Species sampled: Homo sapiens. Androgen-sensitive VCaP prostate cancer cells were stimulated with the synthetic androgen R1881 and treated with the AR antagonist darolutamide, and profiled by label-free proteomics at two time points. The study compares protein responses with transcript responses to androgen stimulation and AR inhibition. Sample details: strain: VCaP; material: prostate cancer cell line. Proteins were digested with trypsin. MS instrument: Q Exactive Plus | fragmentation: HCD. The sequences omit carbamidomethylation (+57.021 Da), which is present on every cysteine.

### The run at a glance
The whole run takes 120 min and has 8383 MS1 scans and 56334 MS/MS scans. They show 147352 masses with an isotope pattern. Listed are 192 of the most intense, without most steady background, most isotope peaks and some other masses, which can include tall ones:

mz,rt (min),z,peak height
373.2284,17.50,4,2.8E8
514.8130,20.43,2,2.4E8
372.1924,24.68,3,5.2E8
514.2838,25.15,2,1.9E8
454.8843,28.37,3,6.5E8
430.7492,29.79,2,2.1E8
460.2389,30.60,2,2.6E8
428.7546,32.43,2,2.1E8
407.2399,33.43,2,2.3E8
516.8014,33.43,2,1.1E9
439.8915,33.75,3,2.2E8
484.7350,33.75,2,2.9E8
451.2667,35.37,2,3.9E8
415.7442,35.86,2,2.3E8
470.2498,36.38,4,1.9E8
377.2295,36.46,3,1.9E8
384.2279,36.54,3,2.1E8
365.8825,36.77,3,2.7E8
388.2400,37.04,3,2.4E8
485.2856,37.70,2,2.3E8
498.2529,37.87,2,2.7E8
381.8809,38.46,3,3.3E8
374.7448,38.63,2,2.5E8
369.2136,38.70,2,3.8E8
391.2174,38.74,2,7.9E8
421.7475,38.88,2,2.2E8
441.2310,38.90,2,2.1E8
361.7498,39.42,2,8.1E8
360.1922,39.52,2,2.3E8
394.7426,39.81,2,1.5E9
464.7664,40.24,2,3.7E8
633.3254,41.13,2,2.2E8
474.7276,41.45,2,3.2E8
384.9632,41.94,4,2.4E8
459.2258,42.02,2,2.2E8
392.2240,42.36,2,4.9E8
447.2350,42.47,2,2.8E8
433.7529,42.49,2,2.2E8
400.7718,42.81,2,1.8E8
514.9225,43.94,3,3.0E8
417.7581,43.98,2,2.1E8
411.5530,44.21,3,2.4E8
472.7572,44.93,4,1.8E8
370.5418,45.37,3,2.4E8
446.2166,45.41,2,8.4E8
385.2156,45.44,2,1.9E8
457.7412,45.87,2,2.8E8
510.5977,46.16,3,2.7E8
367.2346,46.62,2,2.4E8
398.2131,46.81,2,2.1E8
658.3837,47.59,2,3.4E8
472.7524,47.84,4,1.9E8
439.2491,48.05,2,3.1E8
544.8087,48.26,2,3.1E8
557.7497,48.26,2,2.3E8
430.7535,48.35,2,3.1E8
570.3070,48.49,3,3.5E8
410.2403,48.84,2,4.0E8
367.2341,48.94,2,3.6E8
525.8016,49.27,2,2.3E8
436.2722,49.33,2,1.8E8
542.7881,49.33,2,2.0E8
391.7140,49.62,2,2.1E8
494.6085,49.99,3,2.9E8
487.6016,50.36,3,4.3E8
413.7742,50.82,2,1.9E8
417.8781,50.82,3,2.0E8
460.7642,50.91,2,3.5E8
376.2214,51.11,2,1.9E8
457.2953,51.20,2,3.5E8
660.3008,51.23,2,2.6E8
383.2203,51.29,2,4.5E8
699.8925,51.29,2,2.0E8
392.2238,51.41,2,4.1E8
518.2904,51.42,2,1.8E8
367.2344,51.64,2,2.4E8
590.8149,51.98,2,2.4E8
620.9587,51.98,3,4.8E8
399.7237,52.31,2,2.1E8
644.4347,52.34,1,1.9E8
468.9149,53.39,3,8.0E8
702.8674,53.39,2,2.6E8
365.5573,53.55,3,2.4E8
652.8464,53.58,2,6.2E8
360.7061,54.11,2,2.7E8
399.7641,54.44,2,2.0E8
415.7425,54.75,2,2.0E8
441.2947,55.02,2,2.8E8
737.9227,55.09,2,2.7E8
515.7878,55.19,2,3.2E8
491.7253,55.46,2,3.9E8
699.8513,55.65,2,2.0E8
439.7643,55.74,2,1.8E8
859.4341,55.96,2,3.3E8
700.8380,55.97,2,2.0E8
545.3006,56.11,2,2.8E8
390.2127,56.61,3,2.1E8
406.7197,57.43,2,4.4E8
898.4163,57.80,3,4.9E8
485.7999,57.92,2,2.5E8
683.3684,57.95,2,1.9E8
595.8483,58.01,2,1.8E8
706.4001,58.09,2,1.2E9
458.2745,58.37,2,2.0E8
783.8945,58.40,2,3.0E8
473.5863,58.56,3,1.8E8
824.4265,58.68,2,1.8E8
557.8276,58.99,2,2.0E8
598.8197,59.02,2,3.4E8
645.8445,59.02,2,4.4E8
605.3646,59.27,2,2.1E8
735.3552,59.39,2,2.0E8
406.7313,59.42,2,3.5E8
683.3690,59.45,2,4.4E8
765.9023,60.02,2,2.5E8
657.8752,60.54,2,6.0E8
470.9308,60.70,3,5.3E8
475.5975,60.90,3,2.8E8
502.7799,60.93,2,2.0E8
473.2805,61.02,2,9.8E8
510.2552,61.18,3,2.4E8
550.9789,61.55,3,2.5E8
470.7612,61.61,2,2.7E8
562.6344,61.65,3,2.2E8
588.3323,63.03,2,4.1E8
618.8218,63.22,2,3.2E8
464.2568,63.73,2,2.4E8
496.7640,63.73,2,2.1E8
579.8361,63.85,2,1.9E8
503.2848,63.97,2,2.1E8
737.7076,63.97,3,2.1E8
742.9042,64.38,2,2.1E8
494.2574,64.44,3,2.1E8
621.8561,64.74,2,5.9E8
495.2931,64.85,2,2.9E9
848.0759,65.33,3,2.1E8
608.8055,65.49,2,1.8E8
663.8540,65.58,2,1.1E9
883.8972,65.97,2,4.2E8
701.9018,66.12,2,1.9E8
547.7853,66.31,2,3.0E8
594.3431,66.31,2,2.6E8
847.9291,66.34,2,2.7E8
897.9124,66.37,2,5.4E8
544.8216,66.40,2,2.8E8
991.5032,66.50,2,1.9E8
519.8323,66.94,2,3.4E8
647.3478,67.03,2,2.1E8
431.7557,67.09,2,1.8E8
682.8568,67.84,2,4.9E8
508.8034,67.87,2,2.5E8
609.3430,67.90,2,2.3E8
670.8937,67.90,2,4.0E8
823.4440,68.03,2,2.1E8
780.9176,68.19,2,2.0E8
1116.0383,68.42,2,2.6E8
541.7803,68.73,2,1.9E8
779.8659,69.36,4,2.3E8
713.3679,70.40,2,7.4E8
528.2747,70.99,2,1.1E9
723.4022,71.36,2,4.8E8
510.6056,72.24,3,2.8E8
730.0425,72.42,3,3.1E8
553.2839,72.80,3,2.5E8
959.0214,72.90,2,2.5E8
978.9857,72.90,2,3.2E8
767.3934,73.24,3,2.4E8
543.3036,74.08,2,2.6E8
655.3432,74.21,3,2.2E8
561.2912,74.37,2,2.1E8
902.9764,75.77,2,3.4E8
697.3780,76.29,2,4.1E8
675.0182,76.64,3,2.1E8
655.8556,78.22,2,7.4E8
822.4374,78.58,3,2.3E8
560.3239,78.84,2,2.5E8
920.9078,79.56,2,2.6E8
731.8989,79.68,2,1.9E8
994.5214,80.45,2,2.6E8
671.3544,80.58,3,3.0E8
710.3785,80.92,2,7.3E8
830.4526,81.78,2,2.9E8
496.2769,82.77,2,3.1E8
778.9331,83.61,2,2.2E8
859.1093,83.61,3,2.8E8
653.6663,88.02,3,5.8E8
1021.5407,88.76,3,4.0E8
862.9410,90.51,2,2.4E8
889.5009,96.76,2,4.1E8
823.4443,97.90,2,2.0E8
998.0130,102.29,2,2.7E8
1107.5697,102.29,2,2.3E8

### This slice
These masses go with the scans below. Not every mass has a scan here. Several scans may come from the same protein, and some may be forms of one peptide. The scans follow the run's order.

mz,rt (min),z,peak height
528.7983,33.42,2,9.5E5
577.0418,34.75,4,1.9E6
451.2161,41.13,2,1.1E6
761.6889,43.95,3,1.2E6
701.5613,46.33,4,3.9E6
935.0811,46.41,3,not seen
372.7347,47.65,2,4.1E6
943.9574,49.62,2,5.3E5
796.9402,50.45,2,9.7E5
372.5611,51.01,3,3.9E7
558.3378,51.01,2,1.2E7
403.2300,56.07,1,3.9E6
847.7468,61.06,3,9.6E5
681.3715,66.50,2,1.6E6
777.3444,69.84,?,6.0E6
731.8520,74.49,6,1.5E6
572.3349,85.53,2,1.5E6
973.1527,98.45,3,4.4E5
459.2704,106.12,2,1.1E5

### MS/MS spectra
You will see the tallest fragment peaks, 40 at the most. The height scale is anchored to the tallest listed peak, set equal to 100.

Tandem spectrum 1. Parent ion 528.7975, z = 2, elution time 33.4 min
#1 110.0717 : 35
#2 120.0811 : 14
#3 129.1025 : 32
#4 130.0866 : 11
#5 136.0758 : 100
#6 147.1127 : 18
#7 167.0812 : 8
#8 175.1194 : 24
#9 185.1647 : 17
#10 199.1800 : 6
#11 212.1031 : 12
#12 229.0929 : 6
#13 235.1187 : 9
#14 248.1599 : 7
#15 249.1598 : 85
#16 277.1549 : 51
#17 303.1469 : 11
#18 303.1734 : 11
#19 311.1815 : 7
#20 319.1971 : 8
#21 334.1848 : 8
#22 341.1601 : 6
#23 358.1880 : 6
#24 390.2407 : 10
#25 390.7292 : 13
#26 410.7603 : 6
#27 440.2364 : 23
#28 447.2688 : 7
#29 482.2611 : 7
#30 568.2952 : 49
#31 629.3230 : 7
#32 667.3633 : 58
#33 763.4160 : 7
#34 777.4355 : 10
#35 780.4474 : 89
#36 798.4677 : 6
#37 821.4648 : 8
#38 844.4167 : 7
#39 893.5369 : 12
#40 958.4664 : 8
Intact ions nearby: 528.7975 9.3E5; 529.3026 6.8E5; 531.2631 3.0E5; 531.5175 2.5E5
ID: YLLVQHQR
Conf.: 0.90
From: Zinc finger protein 773 (ZNF773, Q6PK81) (or a close relative)
Marked peaks: y1 (175.12); y2 (303.17); y3 (440.24); y4 (568.30); y5 (667.36); y5^2 (334.18); y6 (780.45); y6^2 (390.73); y7 (893.54); y7^2 (447.27); b2 (277.15); b3 (390.24); y6-NH3 (763.42); a2 (249.16); imm(H) (110.07); imm(Y) (136.08)

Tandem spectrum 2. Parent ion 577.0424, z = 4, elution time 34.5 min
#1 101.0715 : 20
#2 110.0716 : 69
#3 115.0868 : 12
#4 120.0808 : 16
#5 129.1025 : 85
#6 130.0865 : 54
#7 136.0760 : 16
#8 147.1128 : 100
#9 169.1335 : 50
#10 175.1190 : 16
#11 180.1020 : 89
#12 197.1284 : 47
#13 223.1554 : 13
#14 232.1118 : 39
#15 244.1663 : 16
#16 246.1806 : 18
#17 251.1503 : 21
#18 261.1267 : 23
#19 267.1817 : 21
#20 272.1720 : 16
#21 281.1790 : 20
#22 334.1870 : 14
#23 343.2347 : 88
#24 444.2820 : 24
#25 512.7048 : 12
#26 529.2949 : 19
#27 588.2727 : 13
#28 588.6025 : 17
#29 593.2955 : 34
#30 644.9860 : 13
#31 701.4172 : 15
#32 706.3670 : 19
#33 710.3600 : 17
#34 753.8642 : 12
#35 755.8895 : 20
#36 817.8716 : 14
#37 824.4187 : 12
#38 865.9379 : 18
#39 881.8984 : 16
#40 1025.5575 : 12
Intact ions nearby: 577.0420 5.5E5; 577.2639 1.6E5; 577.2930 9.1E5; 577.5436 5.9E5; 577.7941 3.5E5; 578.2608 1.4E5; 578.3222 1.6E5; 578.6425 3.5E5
ID: LM(+15.99)LHM(+15.99)HVDRDPQEQVTPVK
Conf.: 0.99
From: Inositol 1,4,5-trisphosphate-gated calcium channel ITPR1 (ITPR1, Q14643)
Marked peaks: y1 (147.11); y2 (246.18); y3 (343.23); y4 (444.28); y9 (1025.56); y12^2 (706.37); y13^2 (755.89); y14^2 (824.42); b2 (261.13); b13^2 (817.87); b14^2 (881.90); b14^3 (588.27); y1-H2O (129.10); y1-NH3 (130.09); b2-CH4SO (197.13); int. LH-CO (223.16); int. LH (251.15); imm(Q) (101.07); imm(H) (110.07); b14^3 iso1 (588.60)

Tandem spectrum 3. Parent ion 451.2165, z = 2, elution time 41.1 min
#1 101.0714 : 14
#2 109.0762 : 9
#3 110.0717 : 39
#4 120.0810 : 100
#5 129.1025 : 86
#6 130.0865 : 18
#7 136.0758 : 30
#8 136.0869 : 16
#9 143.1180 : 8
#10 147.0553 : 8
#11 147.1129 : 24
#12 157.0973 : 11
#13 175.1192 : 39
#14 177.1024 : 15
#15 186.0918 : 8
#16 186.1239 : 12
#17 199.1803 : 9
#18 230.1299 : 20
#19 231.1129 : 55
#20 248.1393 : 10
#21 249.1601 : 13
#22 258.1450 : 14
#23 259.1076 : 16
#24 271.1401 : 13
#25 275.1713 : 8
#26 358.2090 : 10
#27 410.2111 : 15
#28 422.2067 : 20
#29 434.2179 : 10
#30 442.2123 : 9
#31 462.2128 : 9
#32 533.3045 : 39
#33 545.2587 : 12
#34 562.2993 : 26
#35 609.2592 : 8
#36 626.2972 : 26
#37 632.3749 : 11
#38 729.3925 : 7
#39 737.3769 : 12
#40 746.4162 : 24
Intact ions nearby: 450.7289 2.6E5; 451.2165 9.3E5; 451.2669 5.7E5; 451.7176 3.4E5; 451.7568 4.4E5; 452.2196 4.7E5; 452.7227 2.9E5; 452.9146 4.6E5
ID: QFGFM(+15.99)QK
Conf.: 0.99
From: Inositol 1,4,5-trisphosphate-gated calcium channel ITPR1 (ITPR1, Q14643)
Marked peaks: y1 (147.11); y2 (275.17); y3 (422.21); y5 (626.30); y1-H2O (129.10); y1-NH3 (130.09); y2-NH3 (258.15); y3-CH4SO (358.21); y5-CH4SO (562.30); b2-NH3 (259.11); b4-H2O (462.21); b5-H2O (609.26); a1 (101.07); a2 (248.14); prec-H2O^2 (442.21); imm(F) (120.08)

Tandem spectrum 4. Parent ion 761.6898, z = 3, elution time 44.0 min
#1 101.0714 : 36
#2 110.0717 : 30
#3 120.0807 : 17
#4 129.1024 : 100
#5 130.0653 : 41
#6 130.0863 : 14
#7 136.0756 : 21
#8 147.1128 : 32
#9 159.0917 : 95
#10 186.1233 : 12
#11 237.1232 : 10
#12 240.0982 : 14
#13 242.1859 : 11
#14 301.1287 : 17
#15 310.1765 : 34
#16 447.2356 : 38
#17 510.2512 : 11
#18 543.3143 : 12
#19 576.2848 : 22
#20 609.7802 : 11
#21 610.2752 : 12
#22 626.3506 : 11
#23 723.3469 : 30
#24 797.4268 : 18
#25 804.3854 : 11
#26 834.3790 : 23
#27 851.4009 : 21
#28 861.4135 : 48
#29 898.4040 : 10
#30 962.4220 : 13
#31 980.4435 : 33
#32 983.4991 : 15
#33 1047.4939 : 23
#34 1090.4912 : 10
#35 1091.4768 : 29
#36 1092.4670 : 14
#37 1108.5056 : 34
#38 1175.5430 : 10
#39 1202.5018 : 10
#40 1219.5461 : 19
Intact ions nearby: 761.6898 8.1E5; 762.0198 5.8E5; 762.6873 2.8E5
ID: KLTEAM(+15.99)GGGWQQEQFEHYK
Conf.: 0.99
From: Switch-associated protein 70 (SWAP70, Q9UH65)
Marked peaks: y1 (147.11); y2 (310.18); y3 (447.24); y5 (723.35); y6 (851.40); y7 (980.44); y8 (1108.51); b2 (242.19); b5 (543.31); b8 (804.39); b9 (861.41); b10 (1047.49); b11 (1175.54); y1-H2O (129.10); y1-NH3 (130.09); y6-NH3 (834.38); y8-H2O (1090.49); y8-NH3 (1091.48); y9-NH3 (1219.55); y9-H2O^2 (609.78); y9-NH3^2 (610.28); b6-CH4SO (626.35); b10-CH4SO (983.50); int. HY (301.13); imm(Q) (101.07); imm(H) (110.07); imm(F) (120.08); imm(Y) (136.08); imm(W) (159.09)

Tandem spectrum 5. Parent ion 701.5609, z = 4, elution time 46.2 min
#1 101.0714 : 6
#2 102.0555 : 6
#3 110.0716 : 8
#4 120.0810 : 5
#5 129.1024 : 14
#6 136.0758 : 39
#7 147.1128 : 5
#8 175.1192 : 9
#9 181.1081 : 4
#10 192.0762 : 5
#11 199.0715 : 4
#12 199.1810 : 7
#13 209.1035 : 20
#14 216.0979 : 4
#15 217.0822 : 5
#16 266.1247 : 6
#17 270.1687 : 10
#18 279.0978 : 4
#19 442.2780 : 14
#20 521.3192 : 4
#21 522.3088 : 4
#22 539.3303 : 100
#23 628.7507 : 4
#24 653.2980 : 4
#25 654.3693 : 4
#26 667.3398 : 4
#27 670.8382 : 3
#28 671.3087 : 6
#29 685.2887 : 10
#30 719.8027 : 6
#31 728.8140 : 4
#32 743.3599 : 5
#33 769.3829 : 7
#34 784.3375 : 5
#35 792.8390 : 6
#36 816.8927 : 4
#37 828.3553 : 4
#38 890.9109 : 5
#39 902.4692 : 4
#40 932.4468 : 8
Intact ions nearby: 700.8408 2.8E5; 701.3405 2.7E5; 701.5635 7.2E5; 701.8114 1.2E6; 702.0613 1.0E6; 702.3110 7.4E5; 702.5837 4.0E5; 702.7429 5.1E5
ID: AHGGPNFM(+15.99)M(+15.99)HSGISQASEYDDPPGLR
Conf.: 0.99
From: CCR4-NOT transcription complex subunit 1 (CNOT1, A5YKK6)
Marked peaks: y1 (175.12); y4 (442.28); y5 (539.33); y5^2 (270.17); y7 (769.38); y8 (932.45); b2 (209.10); b3 (266.12); b12^2 (628.75); b13^2 (685.29); b14^2 (728.81); b15^2 (792.84); y5-NH3 (522.31); b14-H2O^2 (719.80); a2 (181.11); int. SE-H2O (199.07); int. SQ (216.10); int. SE (217.08); int. YD (279.10); imm(Q) (101.07); imm(E) (102.06); imm(H) (110.07); imm(F) (120.08); imm(Y) (136.08)

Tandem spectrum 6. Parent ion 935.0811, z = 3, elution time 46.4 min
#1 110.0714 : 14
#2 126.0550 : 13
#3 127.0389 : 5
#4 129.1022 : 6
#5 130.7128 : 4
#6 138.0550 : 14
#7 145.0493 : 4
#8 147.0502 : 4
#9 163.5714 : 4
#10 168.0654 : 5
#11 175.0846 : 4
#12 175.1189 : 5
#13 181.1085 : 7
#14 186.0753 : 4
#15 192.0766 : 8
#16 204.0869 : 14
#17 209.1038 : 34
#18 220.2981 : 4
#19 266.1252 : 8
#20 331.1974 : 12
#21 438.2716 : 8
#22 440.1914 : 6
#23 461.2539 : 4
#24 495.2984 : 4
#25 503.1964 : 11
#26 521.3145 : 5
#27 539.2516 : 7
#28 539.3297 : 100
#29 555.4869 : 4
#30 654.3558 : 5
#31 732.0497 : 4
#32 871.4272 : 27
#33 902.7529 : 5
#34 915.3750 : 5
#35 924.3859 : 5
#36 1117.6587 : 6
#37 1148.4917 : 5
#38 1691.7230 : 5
The same neutral mass as scan 5, in a different charge state and at about the same time. Shared peaks include scan 5's b2, b3, y1 and y5.
ID: AHGGPNFM(+15.99)M(+15.99)HSGISQASEYDDPPGLR
Conf.: 0.60
Alternatives: something else, probability 0.40
From: CCR4-NOT transcription complex subunit 1 (CNOT1, A5YKK6), if the peptide is right
Marked peaks: y1 (175.12); y5 (539.33); y6 (654.36); b2 (209.10); b3 (266.13); a2 (181.11); imm(H) (110.07)

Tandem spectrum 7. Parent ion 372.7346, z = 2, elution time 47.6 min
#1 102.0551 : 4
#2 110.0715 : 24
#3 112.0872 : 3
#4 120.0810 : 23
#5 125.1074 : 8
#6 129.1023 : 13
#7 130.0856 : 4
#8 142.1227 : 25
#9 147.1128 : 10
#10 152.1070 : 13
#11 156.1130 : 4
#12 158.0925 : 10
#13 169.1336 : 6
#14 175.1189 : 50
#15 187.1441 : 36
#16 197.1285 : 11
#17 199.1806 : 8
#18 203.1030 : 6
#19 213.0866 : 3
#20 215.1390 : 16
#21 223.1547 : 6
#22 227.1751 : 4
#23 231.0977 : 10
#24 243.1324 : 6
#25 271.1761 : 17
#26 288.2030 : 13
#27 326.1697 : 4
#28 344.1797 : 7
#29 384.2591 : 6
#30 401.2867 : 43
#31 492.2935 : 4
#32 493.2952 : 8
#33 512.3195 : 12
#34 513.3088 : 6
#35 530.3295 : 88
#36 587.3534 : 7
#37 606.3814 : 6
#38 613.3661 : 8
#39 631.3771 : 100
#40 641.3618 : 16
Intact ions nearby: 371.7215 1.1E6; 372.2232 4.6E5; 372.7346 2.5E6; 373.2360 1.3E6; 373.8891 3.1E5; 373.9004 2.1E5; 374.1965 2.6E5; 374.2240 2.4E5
ID: LTQGVVK
Conf.: 0.60
Alternatives: something else, probability 0.40
Marked peaks: y1 (147.11); y5 (530.33); y6 (631.38); b2 (215.14); y1-H2O (129.10); y1-NH3 (130.09); y4-H2O (384.26); y5-NH3 (513.31); y6-H2O (613.37); b2-H2O (197.13); b3-NH3 (326.17); a2 (187.14)

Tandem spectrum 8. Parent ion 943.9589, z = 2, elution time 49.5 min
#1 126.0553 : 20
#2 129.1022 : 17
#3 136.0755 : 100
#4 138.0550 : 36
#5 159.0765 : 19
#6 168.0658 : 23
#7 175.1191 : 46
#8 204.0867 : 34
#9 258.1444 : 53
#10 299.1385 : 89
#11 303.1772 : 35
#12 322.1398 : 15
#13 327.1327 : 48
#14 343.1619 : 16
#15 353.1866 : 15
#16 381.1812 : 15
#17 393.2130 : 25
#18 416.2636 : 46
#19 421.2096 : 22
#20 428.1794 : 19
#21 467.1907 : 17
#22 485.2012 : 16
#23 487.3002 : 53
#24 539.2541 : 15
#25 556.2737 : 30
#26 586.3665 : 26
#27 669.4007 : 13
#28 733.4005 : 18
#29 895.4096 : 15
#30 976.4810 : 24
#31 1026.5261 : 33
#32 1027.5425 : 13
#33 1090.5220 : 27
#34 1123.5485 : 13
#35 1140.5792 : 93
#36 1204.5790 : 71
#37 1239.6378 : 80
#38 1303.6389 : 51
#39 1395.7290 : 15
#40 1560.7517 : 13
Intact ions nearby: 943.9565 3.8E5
ID: YYTGVVNNNEM(+15.99)VALQR
Conf.: 0.99
From: Helicase-like transcription factor (HLTF, Q14527)
Marked peaks: y1 (175.12); y2 (303.18); y3 (416.26); y4 (487.30); y5 (586.37); y6 (733.40); y8 (976.48); y9 (1090.52); y10 (1204.58); y11 (1303.64); y14 (1560.75); b2 (327.13); b3 (428.18); b4 (485.20); y6-CH4SO (669.40); y9-CH4SO (1026.53); y10-CH4SO (1140.58); y11-CH4SO (1239.64); y13-CH4SO (1395.73); b4-H2O (467.19); a2 (299.14); int. TG (159.08); int. TGV (258.14); int. YTG (322.14); int. YTGV (421.21); imm(Y) (136.08)

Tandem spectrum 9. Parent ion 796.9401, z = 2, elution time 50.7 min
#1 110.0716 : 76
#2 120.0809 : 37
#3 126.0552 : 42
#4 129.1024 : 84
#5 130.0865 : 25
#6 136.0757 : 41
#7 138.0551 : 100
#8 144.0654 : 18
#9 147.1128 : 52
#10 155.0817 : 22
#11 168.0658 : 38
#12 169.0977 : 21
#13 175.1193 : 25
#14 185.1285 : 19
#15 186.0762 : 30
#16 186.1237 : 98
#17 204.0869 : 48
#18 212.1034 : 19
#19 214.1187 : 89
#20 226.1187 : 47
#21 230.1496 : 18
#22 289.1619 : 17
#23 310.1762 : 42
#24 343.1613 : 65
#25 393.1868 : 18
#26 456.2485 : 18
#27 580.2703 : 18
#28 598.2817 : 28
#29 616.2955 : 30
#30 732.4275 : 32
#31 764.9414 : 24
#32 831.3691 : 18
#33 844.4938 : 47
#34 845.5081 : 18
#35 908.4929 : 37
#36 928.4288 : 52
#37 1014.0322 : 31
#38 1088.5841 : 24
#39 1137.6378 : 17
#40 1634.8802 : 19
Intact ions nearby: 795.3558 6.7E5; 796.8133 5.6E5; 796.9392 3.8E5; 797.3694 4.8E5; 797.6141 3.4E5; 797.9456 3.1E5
ID: NVELTKPM(+15.99)QILYK
Conf.: 0.99
From: CCR4-NOT transcription complex subunit 1 (CNOT1, A5YKK6)
Marked peaks: y1 (147.11); y2 (310.18); y7 (908.49); y9 (1137.64); b2 (214.12); b3 (343.16); b4 (456.25); y1-H2O (129.10); y1-NH3 (130.09); y7-CH4SO (844.49); a2 (186.12); prec-CH4SO^2 (764.94); imm(Y) (136.08)

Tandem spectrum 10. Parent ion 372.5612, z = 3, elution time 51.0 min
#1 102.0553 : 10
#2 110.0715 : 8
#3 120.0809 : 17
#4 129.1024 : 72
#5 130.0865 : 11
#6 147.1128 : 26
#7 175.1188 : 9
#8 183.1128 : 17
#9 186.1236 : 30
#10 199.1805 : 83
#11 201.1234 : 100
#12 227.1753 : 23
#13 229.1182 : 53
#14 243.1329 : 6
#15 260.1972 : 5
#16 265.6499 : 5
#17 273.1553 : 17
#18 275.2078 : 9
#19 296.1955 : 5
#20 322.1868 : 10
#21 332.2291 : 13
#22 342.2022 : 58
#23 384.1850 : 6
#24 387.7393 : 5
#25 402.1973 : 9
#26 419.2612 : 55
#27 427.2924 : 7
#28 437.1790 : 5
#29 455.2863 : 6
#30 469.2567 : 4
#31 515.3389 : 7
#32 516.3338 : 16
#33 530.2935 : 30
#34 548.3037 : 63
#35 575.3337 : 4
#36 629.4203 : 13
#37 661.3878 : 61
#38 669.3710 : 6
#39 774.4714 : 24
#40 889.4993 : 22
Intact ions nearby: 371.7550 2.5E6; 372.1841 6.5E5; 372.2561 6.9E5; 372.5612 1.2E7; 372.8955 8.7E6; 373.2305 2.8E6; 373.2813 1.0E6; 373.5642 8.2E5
ID: ILDLIESGKK
Conf.: 0.99
From: Aldehyde dehydrogenase 1A1 (ALDH1A1, P00352)
Marked peaks: y1 (147.11); y2 (275.21); y3 (332.23); y4 (419.26); y5 (548.30); y6 (661.39); y7 (774.47); y7^2 (387.74); y8 (889.50); b2 (227.18); b3 (342.20); b4 (455.29); y1-H2O (129.10); y1-NH3 (130.09); y5-H2O (530.29); y5-H2O^2 (265.65); a2 (199.18); a4 (427.29); int. GK (186.12); int. LD-CO (201.12); int. LD (229.12); int. IE (243.13); int. SGK (273.16); int. ESGK (402.20); imm(E) (102.06)

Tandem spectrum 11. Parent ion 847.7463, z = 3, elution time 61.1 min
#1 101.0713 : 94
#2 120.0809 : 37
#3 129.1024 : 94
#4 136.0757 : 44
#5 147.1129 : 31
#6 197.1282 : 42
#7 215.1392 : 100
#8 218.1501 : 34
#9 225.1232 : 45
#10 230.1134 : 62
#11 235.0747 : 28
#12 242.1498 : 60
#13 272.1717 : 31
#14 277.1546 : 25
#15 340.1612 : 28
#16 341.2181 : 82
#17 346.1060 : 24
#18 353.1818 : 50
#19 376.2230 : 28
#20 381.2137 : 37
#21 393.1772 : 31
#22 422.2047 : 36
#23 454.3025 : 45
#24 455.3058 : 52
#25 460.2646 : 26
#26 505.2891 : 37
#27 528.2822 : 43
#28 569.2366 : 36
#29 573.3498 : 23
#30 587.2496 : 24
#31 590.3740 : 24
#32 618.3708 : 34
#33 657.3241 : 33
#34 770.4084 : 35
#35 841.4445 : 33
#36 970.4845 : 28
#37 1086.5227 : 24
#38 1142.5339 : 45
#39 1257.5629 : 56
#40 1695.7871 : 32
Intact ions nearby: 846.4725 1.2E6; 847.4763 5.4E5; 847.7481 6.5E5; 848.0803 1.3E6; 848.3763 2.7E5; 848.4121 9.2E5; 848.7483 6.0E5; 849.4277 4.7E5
ID: ELQSM(+15.99)LKPGGQVDGDEALEFYAK
Conf.: 0.99
From: Inositol 1,4,5-trisphosphate-gated calcium channel ITPR1 (ITPR1, Q14643)
Marked peaks: y1 (147.11); y2 (218.15); y3 (381.21); y4 (528.28); y5 (657.32); y6 (770.41); y7 (841.44); y8 (970.48); y10 (1142.53); y11 (1257.56); y16 (1695.79); y1-H2O (129.10); b2-H2O (225.12); b3-H2O (353.18); b5-H2O (587.25); a2 (215.14); int. SM(+15.99) (235.07); int. LQ (242.15); int. PGGQ (340.16); imm(Q) (101.07); imm(F) (120.08); imm(Y) (136.08)

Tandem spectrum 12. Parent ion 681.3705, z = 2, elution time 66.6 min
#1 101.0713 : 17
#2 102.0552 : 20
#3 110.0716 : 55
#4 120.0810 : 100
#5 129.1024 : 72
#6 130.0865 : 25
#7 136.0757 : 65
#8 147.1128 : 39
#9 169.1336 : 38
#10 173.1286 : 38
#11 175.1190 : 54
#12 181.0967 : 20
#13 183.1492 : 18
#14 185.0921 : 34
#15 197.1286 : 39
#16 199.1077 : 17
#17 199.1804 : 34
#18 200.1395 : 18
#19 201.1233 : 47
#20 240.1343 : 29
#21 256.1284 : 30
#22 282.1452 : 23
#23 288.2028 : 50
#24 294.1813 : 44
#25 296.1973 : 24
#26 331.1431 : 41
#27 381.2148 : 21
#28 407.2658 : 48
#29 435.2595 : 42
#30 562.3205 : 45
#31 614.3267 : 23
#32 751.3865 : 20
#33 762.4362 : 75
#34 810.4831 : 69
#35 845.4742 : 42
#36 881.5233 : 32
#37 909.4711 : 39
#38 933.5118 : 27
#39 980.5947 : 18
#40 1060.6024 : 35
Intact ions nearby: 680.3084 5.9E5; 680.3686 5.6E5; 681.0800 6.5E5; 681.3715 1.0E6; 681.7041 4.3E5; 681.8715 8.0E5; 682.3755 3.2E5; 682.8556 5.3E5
ID: EPLLM(+15.99)SISTNLK
Conf.: 0.90
From: CCR4-NOT transcription complex subunit 1 (CNOT1, A5YKK6)
Marked peaks: y1 (147.11); y5 (562.32); y7 (762.44); y8 (909.47); y1-H2O (129.10); y1-NH3 (130.09); y8-CH4SO (845.47); b4-H2O (435.26); a1 (102.06); a2 (199.11)

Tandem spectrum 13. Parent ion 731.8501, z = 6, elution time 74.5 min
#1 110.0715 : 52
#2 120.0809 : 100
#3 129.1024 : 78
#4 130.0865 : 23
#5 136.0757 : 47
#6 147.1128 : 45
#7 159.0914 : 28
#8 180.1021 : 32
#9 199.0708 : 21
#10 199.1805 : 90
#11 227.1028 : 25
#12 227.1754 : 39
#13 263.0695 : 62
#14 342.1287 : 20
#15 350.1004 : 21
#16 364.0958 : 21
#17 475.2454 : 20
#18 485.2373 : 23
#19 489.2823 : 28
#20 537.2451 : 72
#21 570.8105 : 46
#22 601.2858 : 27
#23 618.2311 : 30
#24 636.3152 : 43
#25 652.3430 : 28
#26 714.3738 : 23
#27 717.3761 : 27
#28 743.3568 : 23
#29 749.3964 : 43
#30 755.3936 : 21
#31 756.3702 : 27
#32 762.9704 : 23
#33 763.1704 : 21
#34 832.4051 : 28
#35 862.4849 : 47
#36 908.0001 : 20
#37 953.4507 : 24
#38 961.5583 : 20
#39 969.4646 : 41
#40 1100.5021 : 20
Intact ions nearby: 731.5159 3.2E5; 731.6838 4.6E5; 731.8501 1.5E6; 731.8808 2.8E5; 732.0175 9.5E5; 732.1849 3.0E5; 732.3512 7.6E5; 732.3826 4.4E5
ID: ILM(+15.99)DSPEDADLFHSEEIKAPEKEEFLAWQHDLEVNDK picked at isotope +2
Conf.: 0.50
Alternatives: ILMDSPEDADLFHSEEIKAPEKEEFLAW(+15.99)QHDLEVNDK picked at isotope +2, probability 0.05; something else, probability 0.45
The peaks do not settle the modification site.
From: 5'-AMP-activated protein kinase subunit beta-1 (PRKAB1, Q9Y478), if the peptide is right
Marked peaks for the leading candidate: y1 (147.11); y6 (717.38); y7 (832.41); y8 (969.46); y8^2 (485.24); b2 (227.18); y1-H2O (129.10); y1-NH3 (130.09); a2 (199.18); int. PED (342.13); int. M(+15.99)DS (350.10); imm(H) (110.07); imm(F) (120.08); imm(W) (159.09)

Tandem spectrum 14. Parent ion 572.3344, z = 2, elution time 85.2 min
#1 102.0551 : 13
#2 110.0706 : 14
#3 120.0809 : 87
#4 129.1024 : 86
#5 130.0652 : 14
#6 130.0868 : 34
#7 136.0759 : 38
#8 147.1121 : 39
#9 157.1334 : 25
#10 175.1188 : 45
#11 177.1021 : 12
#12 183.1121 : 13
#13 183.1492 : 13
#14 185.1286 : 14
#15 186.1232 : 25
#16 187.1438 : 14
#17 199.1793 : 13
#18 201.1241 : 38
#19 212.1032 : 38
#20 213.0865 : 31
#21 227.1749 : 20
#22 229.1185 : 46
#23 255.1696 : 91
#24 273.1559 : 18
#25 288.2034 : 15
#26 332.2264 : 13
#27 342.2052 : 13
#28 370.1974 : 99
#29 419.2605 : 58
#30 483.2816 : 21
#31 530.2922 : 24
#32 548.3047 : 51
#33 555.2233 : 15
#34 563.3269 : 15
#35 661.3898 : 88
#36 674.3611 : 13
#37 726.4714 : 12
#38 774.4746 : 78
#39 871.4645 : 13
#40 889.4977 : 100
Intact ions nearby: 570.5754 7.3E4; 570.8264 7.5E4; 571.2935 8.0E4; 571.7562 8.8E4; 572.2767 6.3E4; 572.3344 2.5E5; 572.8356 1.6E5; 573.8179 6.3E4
Compared with scan 10, the neutral mass is about 27.99 Da heavier. The peaks in common include scan 10's y1, y3, y4, y5, y6, y7 and y8. Moved by the same mass: scan 10's b2 to 255.17, b3 to 370.20, b4 to 483.28.
ID: (+27.99)-ILDLIESGKK
Conf.: 0.85
Alternatives: something else, probability 0.15
From: Aldehyde dehydrogenase 1A1 (ALDH1A1, P00352)
Marked peaks: y1 (147.11); y3 (332.23); y4 (419.26); y5 (548.30); y6 (661.39); y7 (774.47); y8 (889.50); b2 (255.17); b3 (370.20); b4 (483.28); y1-H2O (129.10); y1-NH3 (130.09); y5-H2O (530.29); a2 (227.17); a3 (342.21); prec-H2O^2 (563.33); int. GK (186.12); int. LD-CO (201.12); int. LD (229.12); int. SGK (273.16); imm(E) (102.06)

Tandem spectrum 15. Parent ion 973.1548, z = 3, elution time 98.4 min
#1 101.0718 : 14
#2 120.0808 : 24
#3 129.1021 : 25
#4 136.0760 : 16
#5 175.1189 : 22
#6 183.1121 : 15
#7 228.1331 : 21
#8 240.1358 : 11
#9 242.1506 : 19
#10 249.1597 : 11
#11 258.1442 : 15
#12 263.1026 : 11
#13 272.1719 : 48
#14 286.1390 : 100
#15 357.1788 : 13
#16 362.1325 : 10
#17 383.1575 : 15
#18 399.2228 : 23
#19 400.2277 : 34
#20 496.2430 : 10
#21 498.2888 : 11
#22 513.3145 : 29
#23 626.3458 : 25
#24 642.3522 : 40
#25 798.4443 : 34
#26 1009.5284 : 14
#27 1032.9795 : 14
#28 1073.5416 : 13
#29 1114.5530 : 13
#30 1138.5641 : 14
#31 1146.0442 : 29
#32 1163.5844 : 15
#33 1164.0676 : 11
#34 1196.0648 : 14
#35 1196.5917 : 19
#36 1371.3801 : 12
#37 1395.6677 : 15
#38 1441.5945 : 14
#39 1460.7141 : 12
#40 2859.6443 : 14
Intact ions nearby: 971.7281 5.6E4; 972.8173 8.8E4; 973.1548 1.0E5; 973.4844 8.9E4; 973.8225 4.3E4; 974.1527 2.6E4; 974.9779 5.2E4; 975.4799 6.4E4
ID: GDLLQVVQEAFEKEQEM(+15.99)QGVELQPR picked at isotope +1
Conf.: 0.85
Alternatives: something else, probability 0.15
From: Pericentrin (PCNT, O95613)
Marked peaks: y1 (175.12); y2 (272.17); y3 (400.23); y4 (513.31); y5 (642.35); y7 (798.44); y9 (1073.54); y19^2 (1146.04); b3 (286.14); b4 (399.22); b6 (626.35); a3 (258.14); int. QV (228.13); int. LQ (242.15); int. VQE (357.18); imm(Q) (101.07); imm(F) (120.08)

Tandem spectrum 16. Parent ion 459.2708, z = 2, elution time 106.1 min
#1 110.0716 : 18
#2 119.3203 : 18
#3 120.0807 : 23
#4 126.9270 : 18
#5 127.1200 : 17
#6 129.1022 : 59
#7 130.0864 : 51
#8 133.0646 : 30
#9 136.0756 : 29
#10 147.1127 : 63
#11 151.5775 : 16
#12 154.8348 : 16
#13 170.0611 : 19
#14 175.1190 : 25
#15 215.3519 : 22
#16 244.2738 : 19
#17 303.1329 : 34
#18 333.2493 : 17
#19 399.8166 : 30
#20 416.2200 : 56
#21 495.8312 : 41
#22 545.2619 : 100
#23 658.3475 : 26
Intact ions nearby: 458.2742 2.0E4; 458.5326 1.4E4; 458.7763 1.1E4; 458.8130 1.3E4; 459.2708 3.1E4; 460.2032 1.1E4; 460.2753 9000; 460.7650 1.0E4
ID: unidentified

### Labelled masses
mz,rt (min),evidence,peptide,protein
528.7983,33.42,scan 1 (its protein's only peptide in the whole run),YLLVQHQR,ZNF773 (or a close relative) (rests on one peptide)
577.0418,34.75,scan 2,LM(+15.99)LHM(+15.99)HVDRDPQEQVTPVK,ITPR1
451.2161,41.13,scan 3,QFGFM(+15.99)QK,ITPR1
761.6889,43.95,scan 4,KLTEAM(+15.99)GGGWQQEQFEHYK,SWAP70
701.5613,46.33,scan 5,AHGGPNFM(+15.99)M(+15.99)HSGISQASEYDDPPGLR,CNOT1
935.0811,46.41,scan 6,AHGGPNFM(+15.99)M(+15.99)HSGISQASEYDDPPGLR (uncertain),"CNOT1, if the peptide is right"
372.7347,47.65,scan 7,LTQGVVK (uncertain),-
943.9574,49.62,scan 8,YYTGVVNNNEM(+15.99)VALQR,HLTF
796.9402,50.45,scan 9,NVELTKPM(+15.99)QILYK,CNOT1
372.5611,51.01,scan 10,ILDLIESGKK,ALDH1A1
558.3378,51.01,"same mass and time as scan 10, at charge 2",ILDLIESGKK,ALDH1A1
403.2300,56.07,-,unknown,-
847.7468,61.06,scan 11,ELQSM(+15.99)LKPGGQVDGDEALEFYAK,ITPR1
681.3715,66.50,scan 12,EPLLM(+15.99)SISTNLK,CNOT1
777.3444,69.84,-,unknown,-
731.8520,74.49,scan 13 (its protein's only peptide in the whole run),ILM(+15.99)DSPEDADLFHSEEIKAPEKEEFLAWQHDLEVNDK picked at isotope +2 (only a guess),"PRKAB1, if the peptide is right (rests on one peptide)"
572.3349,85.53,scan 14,(+27.99)-ILDLIESGKK,ALDH1A1
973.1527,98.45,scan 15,GDLLQVVQEAFEKEQEM(+15.99)QGVELQPR picked at isotope +1,PCNT
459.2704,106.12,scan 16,unknown,-

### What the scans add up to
- Scans 2, 3 and 11: 3 peptides of Inositol 1,4,5-trisphosphate-gated calcium channel ITPR1 (ITPR1, Q14643). These scans cover residues 577-583, 785-803 and 2177-2199 of its 2758 residues.
- Scans 5, 9 and 12: 3 peptides of CCR4-NOT transcription complex subunit 1 (CNOT1, A5YKK6). These scans cover residues 1459-1470, 1824-1849 and 2081-2093 of its 2376 residues. Scan 6 may belong here too.